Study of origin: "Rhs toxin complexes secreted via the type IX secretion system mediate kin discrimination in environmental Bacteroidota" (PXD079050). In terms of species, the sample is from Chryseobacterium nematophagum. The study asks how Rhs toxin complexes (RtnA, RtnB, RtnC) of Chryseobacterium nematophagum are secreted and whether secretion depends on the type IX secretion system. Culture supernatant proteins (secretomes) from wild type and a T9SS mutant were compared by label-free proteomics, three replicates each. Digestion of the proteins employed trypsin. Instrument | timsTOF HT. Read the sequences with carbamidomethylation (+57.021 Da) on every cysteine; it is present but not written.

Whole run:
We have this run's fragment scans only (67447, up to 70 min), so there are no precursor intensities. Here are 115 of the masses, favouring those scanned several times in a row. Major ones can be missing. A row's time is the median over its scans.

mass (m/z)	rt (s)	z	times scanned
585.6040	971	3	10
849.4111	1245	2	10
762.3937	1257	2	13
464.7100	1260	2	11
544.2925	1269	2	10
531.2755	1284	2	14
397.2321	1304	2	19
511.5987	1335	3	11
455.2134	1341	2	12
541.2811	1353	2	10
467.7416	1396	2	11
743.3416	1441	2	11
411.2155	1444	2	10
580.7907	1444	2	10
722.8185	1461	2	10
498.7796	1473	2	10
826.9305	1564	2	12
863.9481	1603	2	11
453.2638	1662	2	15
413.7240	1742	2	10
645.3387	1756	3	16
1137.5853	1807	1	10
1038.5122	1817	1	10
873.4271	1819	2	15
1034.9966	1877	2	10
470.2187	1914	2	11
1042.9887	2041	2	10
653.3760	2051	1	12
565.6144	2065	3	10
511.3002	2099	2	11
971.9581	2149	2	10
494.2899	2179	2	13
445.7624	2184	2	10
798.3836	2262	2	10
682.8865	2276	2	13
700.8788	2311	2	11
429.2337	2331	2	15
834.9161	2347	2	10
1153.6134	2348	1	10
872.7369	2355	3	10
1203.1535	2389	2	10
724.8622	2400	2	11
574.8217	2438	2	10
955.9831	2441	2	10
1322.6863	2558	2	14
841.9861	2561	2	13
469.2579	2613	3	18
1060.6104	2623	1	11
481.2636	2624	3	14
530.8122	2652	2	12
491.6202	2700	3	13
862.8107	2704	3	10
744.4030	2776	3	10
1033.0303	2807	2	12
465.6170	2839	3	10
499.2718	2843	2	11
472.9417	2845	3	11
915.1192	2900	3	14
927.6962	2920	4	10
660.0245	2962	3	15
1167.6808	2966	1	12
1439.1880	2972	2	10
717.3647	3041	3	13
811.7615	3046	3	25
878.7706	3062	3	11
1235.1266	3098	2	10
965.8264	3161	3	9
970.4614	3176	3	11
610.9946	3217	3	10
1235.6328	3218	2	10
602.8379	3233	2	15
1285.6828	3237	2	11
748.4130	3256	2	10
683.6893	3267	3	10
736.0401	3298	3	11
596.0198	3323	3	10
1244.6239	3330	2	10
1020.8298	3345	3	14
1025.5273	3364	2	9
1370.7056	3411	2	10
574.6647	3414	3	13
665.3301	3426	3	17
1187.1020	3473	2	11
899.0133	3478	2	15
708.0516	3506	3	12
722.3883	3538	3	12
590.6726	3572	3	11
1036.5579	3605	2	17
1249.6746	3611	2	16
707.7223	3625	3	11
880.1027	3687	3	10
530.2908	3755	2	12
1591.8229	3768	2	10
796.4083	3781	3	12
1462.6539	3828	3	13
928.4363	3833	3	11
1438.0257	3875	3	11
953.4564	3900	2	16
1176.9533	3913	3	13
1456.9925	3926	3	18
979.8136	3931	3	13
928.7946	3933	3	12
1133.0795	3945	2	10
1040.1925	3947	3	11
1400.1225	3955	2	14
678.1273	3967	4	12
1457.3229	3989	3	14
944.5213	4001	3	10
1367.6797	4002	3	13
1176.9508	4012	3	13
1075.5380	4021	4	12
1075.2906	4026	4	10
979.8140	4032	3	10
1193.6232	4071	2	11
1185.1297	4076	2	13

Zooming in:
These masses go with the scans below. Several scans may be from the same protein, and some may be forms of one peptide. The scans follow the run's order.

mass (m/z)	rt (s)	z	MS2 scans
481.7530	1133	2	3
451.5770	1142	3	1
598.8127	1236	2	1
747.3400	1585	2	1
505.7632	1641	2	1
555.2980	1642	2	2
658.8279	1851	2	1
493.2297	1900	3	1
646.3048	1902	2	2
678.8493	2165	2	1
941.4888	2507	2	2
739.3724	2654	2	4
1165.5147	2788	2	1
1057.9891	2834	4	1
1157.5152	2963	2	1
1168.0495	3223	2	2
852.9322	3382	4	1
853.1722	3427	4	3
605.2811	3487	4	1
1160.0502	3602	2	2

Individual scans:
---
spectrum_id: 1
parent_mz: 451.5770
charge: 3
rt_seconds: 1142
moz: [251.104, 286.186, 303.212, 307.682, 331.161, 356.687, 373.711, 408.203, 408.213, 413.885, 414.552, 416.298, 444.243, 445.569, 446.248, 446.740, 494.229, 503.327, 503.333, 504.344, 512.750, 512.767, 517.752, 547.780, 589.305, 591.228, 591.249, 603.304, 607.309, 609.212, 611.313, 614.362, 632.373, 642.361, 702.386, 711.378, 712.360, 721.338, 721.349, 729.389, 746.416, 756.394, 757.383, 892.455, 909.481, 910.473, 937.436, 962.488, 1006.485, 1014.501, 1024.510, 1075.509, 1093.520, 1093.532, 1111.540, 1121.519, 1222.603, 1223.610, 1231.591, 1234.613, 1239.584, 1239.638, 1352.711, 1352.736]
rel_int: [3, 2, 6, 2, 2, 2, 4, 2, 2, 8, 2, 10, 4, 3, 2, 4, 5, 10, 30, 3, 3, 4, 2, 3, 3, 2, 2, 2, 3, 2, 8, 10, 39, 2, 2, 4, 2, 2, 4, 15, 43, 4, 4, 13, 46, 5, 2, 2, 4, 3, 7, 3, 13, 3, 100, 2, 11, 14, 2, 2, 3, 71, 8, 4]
Fragment matches:
  303.212 y2
  416.298 y3
  503.333 y4
  632.373 y5
  746.416 y6
  373.711 y6²⁺
  909.481 y7
  1024.510 y8
  512.750 y8²⁺
  1111.540 y9
  1239.638 y10
  413.885 y10³⁺
  444.243 b4
  607.309 b5
  721.349 b6
  937.436 b8
  286.186 y2-NH3
  614.362 y5-H2O
  307.682 y5-H2O²⁺
  729.389 y6-NH3
  892.455 y7-NH3
  1006.485 y8-H2O
  1093.532 y9-H2O
  1222.603 y10-NH3
  611.313 y10-H2O²⁺
  589.305 b5-H2O
  445.569 p-H2O³⁺
  1352.711 p
  331.161 internal-KSD
  1223.610 y10-NH3 isotope
ID: LKSDYNESLKR - confident

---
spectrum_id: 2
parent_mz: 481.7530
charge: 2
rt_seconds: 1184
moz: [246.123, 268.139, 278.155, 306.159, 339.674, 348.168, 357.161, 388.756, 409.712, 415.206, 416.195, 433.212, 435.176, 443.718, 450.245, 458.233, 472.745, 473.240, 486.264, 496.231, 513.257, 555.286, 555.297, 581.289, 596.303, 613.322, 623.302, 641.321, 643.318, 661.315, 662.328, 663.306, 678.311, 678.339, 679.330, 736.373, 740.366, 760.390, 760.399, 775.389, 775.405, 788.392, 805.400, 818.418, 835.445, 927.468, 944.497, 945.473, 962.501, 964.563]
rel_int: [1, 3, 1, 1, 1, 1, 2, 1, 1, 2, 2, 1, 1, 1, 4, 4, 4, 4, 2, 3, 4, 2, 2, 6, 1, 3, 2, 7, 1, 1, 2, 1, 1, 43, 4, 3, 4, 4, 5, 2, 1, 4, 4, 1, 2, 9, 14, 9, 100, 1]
Fragment matches:
  450.245 y3
  581.289 y4
  678.339 y5
  339.674 y5²⁺
  513.257 b4
  641.321 b5
  788.392 b6
  661.315 y5-NH3
  268.139 b2-NH3
  496.231 b4-NH3
  623.302 b5-H2O
  613.322 a5
  760.390 a6
  472.745 p-H2O²⁺
  473.240 p-NH3²⁺
  962.501 p
  357.161 internal-PMQ
ID: QRPMQFR - confident

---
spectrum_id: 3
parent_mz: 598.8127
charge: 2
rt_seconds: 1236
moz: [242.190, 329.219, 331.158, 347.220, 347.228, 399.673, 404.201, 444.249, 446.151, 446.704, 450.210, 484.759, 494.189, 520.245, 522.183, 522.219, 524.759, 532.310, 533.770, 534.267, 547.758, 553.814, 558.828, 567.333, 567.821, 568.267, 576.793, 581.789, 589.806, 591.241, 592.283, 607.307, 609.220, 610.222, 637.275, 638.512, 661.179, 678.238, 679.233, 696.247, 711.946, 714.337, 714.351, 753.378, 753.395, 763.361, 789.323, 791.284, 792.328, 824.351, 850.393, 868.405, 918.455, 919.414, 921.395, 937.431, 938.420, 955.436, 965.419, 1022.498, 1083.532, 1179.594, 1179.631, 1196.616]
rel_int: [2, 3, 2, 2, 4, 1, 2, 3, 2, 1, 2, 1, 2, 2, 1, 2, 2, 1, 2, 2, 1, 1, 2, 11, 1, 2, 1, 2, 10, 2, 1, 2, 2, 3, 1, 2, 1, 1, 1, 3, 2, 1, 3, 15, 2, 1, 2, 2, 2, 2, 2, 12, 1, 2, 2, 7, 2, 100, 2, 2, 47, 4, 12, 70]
Against scan 1, the neutral mass is about 156.10 Da lighter. The peaks in common include scan 1's b4, b5 and b8. Shifted by that mass: scan 1's y4 to 347.228 (y3 here), y7 to 753.378 (y6 here), y8 to 868.405 (y7 here), y9 to 955.436 (y8 here), y10 to 1083.532 (y9 here).
Fragment matches:
  347.228 y3
  753.378 y6
  868.405 y7
  955.436 y8
  1083.532 y9
  242.190 b2
  329.219 b3
  444.249 b4
  607.307 b5
  850.393 b7
  937.431 b8
  938.420 y8-NH3
  919.414 b8-H2O
  589.806 p-H2O²⁺
  1196.616 p
  494.189 internal-YNES
  522.183 internal-DYNE
ID: LKSDYNESLK - confident

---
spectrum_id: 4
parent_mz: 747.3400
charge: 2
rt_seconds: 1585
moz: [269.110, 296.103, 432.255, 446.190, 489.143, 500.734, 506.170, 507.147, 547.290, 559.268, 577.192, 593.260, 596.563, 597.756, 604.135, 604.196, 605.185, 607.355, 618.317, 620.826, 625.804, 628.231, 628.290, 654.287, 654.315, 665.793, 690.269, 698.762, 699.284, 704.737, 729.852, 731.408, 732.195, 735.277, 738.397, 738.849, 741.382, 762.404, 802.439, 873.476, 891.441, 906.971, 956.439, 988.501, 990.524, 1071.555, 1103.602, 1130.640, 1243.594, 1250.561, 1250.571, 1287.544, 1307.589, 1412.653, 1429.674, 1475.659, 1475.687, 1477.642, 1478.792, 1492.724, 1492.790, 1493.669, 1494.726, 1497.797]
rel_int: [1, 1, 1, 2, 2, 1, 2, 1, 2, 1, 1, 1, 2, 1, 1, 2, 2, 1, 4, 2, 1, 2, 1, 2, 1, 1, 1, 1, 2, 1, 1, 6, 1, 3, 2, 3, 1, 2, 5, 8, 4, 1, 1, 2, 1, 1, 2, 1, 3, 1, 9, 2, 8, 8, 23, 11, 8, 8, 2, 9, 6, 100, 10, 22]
Fragment matches:
  432.255 y3
  547.290 y4
  618.317 y5
  731.408 y6
  802.439 y7
  873.476 y8
  988.501 y9
  1250.571 y11
  1307.589 y12
  654.287 y12²⁺
  506.170 b4
  559.268 y10-H2O²⁺
  1243.594 y12-CH4SO
  628.231 b6-CH4SO
  1493.669 p
ID: WGDM(+15.99)DAALADKER - confident

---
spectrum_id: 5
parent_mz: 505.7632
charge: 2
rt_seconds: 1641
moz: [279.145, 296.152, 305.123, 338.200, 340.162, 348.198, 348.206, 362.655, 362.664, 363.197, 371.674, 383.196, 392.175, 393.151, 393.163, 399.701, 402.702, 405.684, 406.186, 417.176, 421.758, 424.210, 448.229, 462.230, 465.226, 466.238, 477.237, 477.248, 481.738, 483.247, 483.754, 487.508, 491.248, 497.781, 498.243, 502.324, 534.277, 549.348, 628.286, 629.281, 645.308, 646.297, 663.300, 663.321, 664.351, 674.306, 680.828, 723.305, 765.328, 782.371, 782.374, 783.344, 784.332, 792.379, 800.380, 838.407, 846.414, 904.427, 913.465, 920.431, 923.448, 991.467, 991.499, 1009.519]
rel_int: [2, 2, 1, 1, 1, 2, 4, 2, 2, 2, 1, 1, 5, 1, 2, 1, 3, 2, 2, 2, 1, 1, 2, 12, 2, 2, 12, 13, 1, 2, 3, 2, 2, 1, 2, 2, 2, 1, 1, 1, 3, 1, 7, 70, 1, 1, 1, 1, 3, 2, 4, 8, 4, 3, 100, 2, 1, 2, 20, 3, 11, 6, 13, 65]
Fragment matches:
  363.197 y3
  477.237 y4
  663.321 y5
  800.380 y6
  913.465 y7
  348.206 b3
  534.277 b4
  645.308 y5-H2O
  646.297 y5-NH3
  782.371 y6-H2O
  783.344 y6-NH3
  392.175 y6-NH3²⁺
  448.229 y7-H2O²⁺
ID: PLHWNTSR - confident

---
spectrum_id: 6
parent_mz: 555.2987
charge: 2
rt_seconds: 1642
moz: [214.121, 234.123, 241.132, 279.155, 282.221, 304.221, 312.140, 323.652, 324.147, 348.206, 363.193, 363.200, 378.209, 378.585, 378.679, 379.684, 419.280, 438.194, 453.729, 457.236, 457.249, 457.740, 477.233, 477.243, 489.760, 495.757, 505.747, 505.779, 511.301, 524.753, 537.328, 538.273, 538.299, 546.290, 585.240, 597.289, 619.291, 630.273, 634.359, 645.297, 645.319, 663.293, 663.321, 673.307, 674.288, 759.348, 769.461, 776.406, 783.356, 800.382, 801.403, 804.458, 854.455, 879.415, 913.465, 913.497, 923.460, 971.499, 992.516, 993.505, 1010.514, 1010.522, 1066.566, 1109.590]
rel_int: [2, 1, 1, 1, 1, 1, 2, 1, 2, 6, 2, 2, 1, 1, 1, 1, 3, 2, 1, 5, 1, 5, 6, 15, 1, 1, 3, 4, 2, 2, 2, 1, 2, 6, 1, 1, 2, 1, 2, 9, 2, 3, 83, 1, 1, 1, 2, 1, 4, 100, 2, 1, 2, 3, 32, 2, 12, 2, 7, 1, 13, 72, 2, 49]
Compared with scan 5, this peptide measures about 99.07 Da heavier. Shared peaks include that scan's y3, y4, y5, y6 and y7.
Fragment matches:
  363.200 y3
  477.243 y4
  663.321 y5
  800.382 y6
  913.465 y7
  457.236 y7²⁺
  1010.514 y8
  323.652 y5-NH3²⁺
  783.356 y6-NH3
  992.516 y8-H2O
  282.221 a3
  546.290 p-H2O²⁺
  1109.590 p
  324.147 internal-HW
  348.206 internal-PLH
  457.740 y7²⁺ isotope
ID: VPLHWNTSR - confident

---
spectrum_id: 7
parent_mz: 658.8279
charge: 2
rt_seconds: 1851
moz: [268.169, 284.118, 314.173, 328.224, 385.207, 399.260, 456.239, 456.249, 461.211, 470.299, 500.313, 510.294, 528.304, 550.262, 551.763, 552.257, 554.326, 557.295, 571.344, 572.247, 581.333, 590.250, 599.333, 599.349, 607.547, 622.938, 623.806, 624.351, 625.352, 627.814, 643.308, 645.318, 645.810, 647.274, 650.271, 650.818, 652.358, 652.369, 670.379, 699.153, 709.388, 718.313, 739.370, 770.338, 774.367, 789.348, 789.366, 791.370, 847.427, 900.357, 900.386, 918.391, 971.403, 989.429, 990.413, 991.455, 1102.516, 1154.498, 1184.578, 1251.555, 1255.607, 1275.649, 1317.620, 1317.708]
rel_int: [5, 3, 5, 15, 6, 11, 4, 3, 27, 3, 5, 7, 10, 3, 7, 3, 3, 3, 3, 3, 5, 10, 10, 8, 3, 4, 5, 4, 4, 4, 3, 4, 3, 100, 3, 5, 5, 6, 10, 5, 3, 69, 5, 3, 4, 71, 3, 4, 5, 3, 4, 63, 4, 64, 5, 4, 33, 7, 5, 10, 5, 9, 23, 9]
Fragment matches:
  461.211 y5
  590.250 y6
  647.274 y7
  718.313 y8
  789.348 y9
  918.391 y10
  989.429 y11
  1102.516 y12
  551.763 y12²⁺
  328.224 b3
  399.260 b4
  528.304 b5
  599.333 b6
  670.379 b7
  572.247 y6-H2O
  900.386 y10-H2O
  510.294 b5-H2O
  581.333 b6-H2O
  652.369 b7-H2O
  709.388 b8-H2O
  571.344 a6
  314.173 internal-LAE
  385.207 internal-LAEA
ID: TLLAEAAGEGGDGR - confident

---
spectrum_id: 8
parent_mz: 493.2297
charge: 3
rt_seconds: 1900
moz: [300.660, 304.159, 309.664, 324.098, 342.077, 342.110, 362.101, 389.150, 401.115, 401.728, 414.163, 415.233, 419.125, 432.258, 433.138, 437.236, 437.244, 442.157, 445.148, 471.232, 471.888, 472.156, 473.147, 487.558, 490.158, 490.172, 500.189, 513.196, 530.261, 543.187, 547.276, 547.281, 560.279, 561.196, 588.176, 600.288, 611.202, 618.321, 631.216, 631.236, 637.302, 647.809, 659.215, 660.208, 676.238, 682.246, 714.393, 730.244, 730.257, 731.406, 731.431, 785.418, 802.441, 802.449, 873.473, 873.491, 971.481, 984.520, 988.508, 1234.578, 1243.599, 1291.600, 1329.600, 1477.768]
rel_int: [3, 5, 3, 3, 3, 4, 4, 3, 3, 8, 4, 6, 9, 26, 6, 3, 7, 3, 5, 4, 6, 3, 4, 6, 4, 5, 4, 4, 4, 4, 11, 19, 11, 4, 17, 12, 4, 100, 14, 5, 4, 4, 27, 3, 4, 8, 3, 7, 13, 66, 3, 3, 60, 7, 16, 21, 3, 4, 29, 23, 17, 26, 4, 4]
Against scan 4, the neutral mass is about 16.00 Da lighter. The peaks in common include scan 4's y3, y4, y5, y6, y7, y8 and y9. Moved by the same mass: that scan's b4 to 490.172, y11 to 1234.578, y12 to 1291.600.
Fragment matches:
  304.159 y2
  432.258 y3
  547.281 y4
  618.321 y5
  309.664 y5²⁺
  731.406 y6
  802.441 y7
  401.728 y7²⁺
  873.473 y8
  437.244 y8²⁺
  988.508 y9
  560.279 y10²⁺
  1234.578 y11
  1291.600 y12
  490.172 b4
  676.238 b6
  415.233 y3-NH3
  530.261 y4-NH3
  300.660 y5-H2O²⁺
  785.418 y7-NH3
  971.481 y9-NH3
  637.302 y12-H2O²⁺
  487.558 p-NH3³⁺
  362.101 internal-DMD
  389.150 internal-MDAA
  419.125 internal-GDMD
  433.138 internal-DMDA
ID: WGDMDAALADKER - confident

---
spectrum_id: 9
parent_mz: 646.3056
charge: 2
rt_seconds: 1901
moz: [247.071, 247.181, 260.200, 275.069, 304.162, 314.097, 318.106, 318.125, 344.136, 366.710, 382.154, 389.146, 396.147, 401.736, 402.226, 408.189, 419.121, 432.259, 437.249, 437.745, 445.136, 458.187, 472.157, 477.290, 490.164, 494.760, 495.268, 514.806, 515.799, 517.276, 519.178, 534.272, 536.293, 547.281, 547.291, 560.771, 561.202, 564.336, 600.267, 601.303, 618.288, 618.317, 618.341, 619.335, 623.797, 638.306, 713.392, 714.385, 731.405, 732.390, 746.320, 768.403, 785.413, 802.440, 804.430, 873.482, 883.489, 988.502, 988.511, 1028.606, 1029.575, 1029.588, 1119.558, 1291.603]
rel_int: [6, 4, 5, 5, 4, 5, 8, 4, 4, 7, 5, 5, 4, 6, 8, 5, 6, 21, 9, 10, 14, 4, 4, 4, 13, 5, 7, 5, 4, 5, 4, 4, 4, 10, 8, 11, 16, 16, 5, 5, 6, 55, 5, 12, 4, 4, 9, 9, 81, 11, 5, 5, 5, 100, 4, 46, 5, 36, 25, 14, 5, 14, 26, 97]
Relative to scan 8, this peptide measures about 186.07 Da lighter. Shared peaks include scan 8's y3, y4, y5, y6, y7, y8, y8²⁺ and y9. Shifted by that mass: that scan's b6 to 490.164 (b5 here).
Fragment matches:
  304.162 y2
  432.259 y3
  547.281 y4
  618.317 y5
  731.405 y6
  802.440 y7
  873.482 y8
  437.249 y8²⁺
  988.502 y9
  494.760 y9²⁺
  1119.558 y10
  419.121 b4
  490.164 b5
  561.202 b6
  601.303 y5-NH3
  713.392 y6-H2O
  714.385 y6-NH3
  785.413 y7-NH3
  472.157 b5-H2O
  1291.603 p
ID: GDMDAALADKER - confident

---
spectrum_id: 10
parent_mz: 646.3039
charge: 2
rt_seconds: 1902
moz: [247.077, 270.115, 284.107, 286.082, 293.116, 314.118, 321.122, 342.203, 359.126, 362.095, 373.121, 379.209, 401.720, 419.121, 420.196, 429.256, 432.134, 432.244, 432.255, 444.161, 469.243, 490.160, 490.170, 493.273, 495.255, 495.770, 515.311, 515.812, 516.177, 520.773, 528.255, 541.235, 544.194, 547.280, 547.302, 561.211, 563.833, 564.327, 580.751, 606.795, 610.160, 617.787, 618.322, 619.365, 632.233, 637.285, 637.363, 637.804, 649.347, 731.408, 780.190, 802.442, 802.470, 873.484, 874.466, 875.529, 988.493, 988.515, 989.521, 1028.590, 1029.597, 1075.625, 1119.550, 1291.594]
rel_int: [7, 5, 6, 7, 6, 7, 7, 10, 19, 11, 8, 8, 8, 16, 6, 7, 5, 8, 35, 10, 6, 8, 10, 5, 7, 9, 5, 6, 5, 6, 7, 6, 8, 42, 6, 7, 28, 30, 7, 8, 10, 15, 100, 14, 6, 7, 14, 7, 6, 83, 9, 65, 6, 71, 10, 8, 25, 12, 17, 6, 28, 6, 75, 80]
Same precursor as scan 9 and at about the same time. The peaks in common include that scan's y3, y4, y5, y6, y7, y8, y9 and y10.
Fragment matches:
  432.255 y3
  547.280 y4
  618.322 y5
  731.408 y6
  802.442 y7
  401.720 y7²⁺
  873.484 y8
  988.515 y9
  1119.550 y10
  617.787 y11²⁺
  419.121 b4
  490.160 b5
  286.082 b3-H2O
  637.285 p-H2O²⁺
  1291.594 p
ID: GDMDAALADKER - confident

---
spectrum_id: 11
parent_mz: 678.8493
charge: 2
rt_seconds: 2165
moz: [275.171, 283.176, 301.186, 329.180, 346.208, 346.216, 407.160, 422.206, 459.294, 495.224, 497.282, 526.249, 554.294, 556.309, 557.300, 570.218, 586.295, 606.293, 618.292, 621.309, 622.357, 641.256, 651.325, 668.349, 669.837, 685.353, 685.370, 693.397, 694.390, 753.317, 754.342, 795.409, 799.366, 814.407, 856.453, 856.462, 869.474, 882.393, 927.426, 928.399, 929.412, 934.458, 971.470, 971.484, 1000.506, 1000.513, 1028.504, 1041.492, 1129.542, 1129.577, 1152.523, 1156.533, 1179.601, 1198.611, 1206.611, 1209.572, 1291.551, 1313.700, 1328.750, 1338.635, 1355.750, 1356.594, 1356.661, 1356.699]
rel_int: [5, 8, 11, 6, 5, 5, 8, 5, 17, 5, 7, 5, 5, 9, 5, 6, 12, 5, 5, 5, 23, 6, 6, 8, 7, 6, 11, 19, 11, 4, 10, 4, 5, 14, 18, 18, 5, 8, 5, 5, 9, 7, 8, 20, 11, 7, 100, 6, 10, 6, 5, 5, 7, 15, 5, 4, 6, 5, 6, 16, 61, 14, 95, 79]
Fragment matches:
  275.171 y2
  346.208 y3
  459.294 y4
  622.357 y5
  693.397 y6
  856.453 y7
  971.484 y8
  1028.504 y9
  1198.611 y11
  329.180 b4
  301.186 a4
  669.837 p-H2O²⁺
ID: GTGIGDYAYLAQK - confident

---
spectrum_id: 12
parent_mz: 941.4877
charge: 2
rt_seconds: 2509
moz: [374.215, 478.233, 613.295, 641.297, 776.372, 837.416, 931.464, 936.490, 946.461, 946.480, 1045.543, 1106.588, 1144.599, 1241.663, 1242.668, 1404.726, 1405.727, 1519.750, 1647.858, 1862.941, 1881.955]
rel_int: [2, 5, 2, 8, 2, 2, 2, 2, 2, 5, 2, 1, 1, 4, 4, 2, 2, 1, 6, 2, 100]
Fragment matches:
  374.215 y3
  776.372 y6
  946.480 y8
  1045.543 y9
  1144.599 y10
  1241.663 y11
  1404.726 y12
  1519.750 y13
  1647.858 y14
  478.233 b4
  641.297 b5
  837.416 b7
  936.490 b8
  1106.588 b10
  613.295 a5
  1881.955 p
  1242.668 y11 isotope
  1405.727 y12 isotope
ID: AYKDYPVVGITWDQAR - confident

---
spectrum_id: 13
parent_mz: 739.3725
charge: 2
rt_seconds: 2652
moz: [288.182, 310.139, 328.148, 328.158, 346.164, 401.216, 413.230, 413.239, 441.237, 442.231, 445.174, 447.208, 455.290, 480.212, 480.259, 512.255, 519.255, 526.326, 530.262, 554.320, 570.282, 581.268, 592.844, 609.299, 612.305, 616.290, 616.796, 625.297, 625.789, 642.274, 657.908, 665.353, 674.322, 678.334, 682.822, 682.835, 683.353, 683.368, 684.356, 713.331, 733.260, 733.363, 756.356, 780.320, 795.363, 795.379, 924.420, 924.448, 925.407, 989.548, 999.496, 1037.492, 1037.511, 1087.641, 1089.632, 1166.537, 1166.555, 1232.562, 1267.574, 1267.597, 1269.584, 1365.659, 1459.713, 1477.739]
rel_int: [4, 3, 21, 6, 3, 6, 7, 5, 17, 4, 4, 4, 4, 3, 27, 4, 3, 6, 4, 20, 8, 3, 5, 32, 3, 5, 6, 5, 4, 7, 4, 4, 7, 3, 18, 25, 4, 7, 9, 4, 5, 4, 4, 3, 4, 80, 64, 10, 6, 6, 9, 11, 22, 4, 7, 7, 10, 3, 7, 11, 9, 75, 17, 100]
Fragment matches:
  480.259 y4
  609.299 y5
  795.379 y6
  924.420 y7
  1037.511 y8
  519.255 y8²⁺
  1166.555 y9
  1267.597 y10
  682.822 y11²⁺
  441.237 b4
  554.320 b5
  683.368 b6
  1232.562 b10
  625.297 y10-H2O²⁺
  625.789 y10-NH3²⁺
  674.322 y11-NH3²⁺
  665.353 b6-H2O
  413.239 a4
  526.326 a5
  1477.739 p
  445.174 internal-EWE
  570.282 internal-PTEIE
  756.356 internal-PTEIEW
ID: LPTEIEWEYAAR - confident

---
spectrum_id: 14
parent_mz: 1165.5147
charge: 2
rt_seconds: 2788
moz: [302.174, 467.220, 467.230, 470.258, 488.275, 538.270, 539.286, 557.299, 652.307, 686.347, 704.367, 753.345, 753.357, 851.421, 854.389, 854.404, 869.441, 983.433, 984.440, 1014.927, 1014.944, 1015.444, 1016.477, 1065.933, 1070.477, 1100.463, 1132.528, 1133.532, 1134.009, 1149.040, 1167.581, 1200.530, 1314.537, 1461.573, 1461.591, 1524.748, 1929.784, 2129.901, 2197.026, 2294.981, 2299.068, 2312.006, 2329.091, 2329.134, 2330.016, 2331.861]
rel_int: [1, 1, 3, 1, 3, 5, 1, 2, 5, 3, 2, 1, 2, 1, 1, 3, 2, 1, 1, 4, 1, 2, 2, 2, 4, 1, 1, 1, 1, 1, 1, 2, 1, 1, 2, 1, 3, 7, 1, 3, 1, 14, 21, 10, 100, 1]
Fragment matches:
  467.220 y3
  538.270 y4
  652.307 y5
  753.357 y6
  854.404 y7
  983.433 y8
  1070.477 y9
  1314.537 y11
  1461.573 y12
  1929.784 y16
  1014.927 y17²⁺
  2129.901 y18
  302.174 b3
  488.275 b5
  869.441 b8
  1016.477 b9
  470.258 b5-H2O
  557.299 b6-H2O
  704.367 b7-H2O
  851.421 b8-H2O
  2330.016 p
ID: TVTVSSFFM(+15.99)DESETTNAEYR - confident

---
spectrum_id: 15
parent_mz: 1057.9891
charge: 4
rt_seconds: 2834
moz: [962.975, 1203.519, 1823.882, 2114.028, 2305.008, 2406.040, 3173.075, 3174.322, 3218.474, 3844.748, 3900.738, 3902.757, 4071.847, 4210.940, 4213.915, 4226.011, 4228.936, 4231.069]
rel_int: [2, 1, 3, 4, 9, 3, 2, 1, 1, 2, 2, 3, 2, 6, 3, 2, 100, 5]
Fragment matches:
  2305.008 y21
  2406.040 y22
  1203.519 y22²⁺
  3218.474 y29
  3900.738 y35
  1823.882 b17
  962.975 b18²⁺
  4228.936 p
ID: GTGIGDYAYLAQKEENLTPYQEYLEGQGGRDDGGYDASK - tentative

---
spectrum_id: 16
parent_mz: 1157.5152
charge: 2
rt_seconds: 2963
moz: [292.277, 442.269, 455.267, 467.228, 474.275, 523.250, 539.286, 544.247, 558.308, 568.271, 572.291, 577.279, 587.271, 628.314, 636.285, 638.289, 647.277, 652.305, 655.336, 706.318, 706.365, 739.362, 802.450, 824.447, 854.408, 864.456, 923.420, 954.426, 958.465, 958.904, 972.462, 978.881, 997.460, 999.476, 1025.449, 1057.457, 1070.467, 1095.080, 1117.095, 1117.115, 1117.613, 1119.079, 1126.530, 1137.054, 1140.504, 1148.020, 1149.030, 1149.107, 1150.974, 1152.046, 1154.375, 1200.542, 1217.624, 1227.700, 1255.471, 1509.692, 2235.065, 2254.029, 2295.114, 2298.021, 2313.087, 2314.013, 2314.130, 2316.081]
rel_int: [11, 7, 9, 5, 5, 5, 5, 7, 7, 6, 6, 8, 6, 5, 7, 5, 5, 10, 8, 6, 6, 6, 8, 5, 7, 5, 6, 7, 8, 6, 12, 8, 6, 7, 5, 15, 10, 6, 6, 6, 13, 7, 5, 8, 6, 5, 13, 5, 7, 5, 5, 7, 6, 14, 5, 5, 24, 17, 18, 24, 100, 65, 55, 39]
Against scan 14, this peptide measures about 16.00 Da lighter. Shared peaks include scan 14's y3, y5, y7 and y9.
Fragment matches:
  467.228 y3
  652.305 y5
  854.408 y7
  1070.467 y9
  1057.457 y18²⁺
  2314.013 p
ID: TVTVSSFFMDESETTNAEYR - fairly confident

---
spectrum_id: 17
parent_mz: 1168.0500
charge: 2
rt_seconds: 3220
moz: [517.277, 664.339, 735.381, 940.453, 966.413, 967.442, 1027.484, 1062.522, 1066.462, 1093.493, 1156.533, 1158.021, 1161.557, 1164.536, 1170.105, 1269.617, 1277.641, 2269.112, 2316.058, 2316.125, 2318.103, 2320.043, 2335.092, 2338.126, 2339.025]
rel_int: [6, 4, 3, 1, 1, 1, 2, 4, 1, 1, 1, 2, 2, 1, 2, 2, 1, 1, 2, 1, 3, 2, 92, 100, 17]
Fragment matches:
  517.277 y5
  940.453 y8
  1027.484 y9
  1156.533 y10
  1269.617 y11
  1066.462 b9
  1161.557 b10-H2O
  2335.092 p
ID: YPDVEYAEVLESM(+15.99)YLPASSR - fairly confident

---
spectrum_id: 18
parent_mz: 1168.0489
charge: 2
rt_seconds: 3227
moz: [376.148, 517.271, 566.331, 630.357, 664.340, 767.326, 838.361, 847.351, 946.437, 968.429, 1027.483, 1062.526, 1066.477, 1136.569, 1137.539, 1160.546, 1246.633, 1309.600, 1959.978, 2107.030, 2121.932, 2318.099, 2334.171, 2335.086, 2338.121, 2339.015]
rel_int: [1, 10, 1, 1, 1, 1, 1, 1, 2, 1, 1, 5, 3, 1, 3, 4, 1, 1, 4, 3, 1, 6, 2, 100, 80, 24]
The same precursor as scan 17 and at about the same time. The peaks in common include that scan's b9, y5 and y9.
Fragment matches:
  517.271 y5
  630.357 y6
  1027.483 y9
  376.148 b3
  767.326 b6
  838.361 b7
  1066.477 b9
  2335.086 p
ID: YPDVEYAEVLESM(+15.99)YLPASSR - fairly confident

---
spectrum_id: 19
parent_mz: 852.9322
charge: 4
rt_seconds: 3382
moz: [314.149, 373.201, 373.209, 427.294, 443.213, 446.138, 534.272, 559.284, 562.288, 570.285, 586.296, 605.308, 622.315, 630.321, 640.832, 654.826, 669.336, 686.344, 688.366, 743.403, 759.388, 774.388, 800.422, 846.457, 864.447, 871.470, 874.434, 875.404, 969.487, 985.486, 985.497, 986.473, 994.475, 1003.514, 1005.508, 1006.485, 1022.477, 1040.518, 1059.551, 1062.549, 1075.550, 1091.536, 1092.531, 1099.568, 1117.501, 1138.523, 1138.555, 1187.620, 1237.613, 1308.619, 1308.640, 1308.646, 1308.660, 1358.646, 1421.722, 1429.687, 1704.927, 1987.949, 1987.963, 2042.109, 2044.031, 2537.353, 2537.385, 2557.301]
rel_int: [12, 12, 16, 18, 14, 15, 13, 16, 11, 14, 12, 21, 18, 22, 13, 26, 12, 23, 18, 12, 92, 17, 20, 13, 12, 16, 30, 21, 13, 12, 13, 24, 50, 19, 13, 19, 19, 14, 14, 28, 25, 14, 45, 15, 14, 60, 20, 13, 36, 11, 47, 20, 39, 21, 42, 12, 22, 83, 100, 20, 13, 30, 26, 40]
Fragment matches:
  373.209 y3
  759.388 y7
  1117.501 y10
  1358.646 y13
  1429.687 y14
  1987.963 y20
  994.475 y20²⁺
  1138.523 b10
  1237.613 b11
  1308.640 b12
  654.826 b12²⁺
  1421.722 b13
  985.486 y20-H2O²⁺
  559.284 internal-PAGSFV
ID: SFVAERPYGMVAIPAGSFVAGLADQDPTSTPEK - fairly confident

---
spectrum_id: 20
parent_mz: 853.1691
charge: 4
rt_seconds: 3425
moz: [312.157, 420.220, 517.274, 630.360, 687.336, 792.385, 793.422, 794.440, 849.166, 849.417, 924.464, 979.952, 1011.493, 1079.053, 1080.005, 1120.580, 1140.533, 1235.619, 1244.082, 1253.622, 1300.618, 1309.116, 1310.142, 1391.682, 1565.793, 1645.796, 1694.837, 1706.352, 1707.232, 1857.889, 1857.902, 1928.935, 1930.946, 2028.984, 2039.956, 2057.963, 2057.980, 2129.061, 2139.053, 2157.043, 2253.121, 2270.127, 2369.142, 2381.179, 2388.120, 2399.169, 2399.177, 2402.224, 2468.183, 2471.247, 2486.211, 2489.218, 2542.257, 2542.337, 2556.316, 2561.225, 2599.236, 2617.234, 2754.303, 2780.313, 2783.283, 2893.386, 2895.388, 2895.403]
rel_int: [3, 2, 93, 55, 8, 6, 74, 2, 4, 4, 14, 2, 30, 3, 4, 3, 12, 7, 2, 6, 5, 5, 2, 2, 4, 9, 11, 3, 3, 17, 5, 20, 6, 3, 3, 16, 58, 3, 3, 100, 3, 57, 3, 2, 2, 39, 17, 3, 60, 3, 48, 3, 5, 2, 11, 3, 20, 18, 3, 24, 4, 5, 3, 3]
Fragment matches:
  420.220 y4
  517.274 y5
  630.360 y6
  793.422 y7
  924.464 y8
  1011.493 y9
  1140.533 y10
  1253.622 y11
  1565.793 b13
  1694.837 b14
  1857.889 b15
  1928.935 b16
  2057.963 b17
  2157.043 b18
  2270.127 b19
  2399.169 b20
  2486.211 b21
  2617.234 b22
  1309.116 b22²⁺
  2780.313 b23
  2893.386 b24
  1235.619 y11-H2O
  849.417 y15-H2O²⁺
  2039.956 b17-H2O
  2139.053 b18-H2O
  2253.121 b19-NH3
  2381.179 b20-H2O
  2468.183 b21-H2O
  2599.236 b22-H2O
  1300.618 b22-NH3²⁺
  2129.061 a18
  312.157 internal-PDV
ID: VPLHWNTSRYPDVEYAEVLESMYLPASSR - fairly confident

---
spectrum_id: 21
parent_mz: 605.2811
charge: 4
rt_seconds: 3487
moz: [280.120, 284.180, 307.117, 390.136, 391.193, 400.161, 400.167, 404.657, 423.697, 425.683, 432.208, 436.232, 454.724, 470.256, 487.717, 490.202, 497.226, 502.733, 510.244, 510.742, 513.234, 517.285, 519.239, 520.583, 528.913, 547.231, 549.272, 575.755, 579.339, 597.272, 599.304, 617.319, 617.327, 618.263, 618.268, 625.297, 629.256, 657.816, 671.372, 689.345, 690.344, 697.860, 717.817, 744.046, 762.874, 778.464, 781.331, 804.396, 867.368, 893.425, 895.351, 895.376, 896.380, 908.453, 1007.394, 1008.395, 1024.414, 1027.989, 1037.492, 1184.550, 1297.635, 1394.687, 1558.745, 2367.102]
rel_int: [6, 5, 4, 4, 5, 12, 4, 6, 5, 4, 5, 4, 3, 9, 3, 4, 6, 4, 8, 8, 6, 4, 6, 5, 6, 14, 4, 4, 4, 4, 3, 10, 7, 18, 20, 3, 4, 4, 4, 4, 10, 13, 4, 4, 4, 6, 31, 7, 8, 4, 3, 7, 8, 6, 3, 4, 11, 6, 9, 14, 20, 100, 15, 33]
Fragment matches:
  470.256 y3
  617.319 y4
  908.453 y6
  454.724 y6²⁺
  1037.492 y7
  519.239 y7²⁺
  1184.550 y8
  1297.635 y9
  1394.687 y10
  400.161 b3
  547.231 b4
  618.268 b5
  781.331 b6
  895.376 b7
  1024.414 b8
  510.244 y7-H2O²⁺
  689.345 y10-NH3²⁺
  1007.394 b8-NH3
  510.742 y7-H2O²⁺ isotope
  896.380 b7 isotope
ID: DFHFAYNEPLFEQYFWHK - confident

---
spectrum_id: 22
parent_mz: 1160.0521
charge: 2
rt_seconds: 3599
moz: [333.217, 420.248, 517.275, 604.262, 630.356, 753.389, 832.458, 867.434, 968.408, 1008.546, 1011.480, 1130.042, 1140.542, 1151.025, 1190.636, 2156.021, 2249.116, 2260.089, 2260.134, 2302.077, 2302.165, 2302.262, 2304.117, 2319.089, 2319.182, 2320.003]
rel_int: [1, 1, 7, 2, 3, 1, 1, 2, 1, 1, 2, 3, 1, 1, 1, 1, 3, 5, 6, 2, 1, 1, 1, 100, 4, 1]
Relative to scan 18, the neutral mass is about 15.99 Da lighter. Shared peaks include scan 18's y5 and y6. Moved by the same mass: scan 18's y9 to 1011.480.
Fragment matches:
  517.275 y5
  630.356 y6
  1011.480 y9
  1140.542 y10
  2156.021 y19
  604.262 b5
  1151.025 p-H2O²⁺
  2319.089 p
ID: YPDVEYAEVLESMYLPASSR - fairly confident

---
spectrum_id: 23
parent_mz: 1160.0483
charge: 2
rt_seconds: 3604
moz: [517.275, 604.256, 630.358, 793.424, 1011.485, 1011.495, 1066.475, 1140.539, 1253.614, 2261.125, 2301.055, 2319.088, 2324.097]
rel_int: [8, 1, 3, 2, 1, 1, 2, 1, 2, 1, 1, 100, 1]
The same precursor as scan 22 and at about the same time. Recurring here: that scan's b5, y5, y6, y9 and y10.
Fragment matches:
  517.275 y5
  630.358 y6
  793.424 y7
  1011.495 y9
  1140.539 y10
  1253.614 y11
  604.256 b5
  1066.475 b9
  2319.088 p
ID: YPDVEYAEVLESMYLPASSR - fairly confident

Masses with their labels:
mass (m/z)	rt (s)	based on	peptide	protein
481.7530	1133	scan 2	QRPMQFR	gldK
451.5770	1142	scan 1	LKSDYNESLKR	gldK
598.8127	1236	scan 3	LKSDYNESLK	gldK
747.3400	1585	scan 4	WGDM(+15.99)DAALADKER	gldK
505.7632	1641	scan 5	PLHWNTSR	gldK
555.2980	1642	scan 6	VPLHWNTSR	gldK
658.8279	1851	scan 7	TLLAEAAGEGGDGR	gldK
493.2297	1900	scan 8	WGDMDAALADKER	gldK
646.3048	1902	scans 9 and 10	GDMDAALADKER	gldK
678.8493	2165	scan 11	GTGIGDYAYLAQK	gldK
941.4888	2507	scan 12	AYKDYPVVGITWDQAR	gldK
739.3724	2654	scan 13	LPTEIEWEYAAR	gldK
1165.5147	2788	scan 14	TVTVSSFFM(+15.99)DESETTNAEYR	gldK
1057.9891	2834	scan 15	GTGIGDYAYLAQKEENLTPYQEYLEGQGGRDDGGYDASK (uncertain)	gldK, if the peptide is right
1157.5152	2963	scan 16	TVTVSSFFMDESETTNAEYR	gldK
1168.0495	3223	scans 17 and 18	YPDVEYAEVLESM(+15.99)YLPASSR	gldK
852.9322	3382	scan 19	SFVAERPYGMVAIPAGSFVAGLADQDPTSTPEK	gldK
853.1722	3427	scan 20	VPLHWNTSRYPDVEYAEVLESMYLPASSR	gldK
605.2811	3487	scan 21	DFHFAYNEPLFEQYFWHK	gldK
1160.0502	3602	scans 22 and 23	YPDVEYAEVLESMYLPASSR	gldK

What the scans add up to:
- Scans 1, 2, 3, 4, 5, 6, 7, 8, 9, 10, 11, 12, 13, 14, 16, 17, 18, 19, 20, 21, 22 and 23: 16 peptides of Gliding motility lipoprotein GldK (gldK, A0A3M7L8S6). These scans cover residues 42-74, 79-98, 111-124, 127-139, 171-199, 217-229, 251-284, 293-303 and 306-324 of its 471 residues. Scan 15 may belong here too.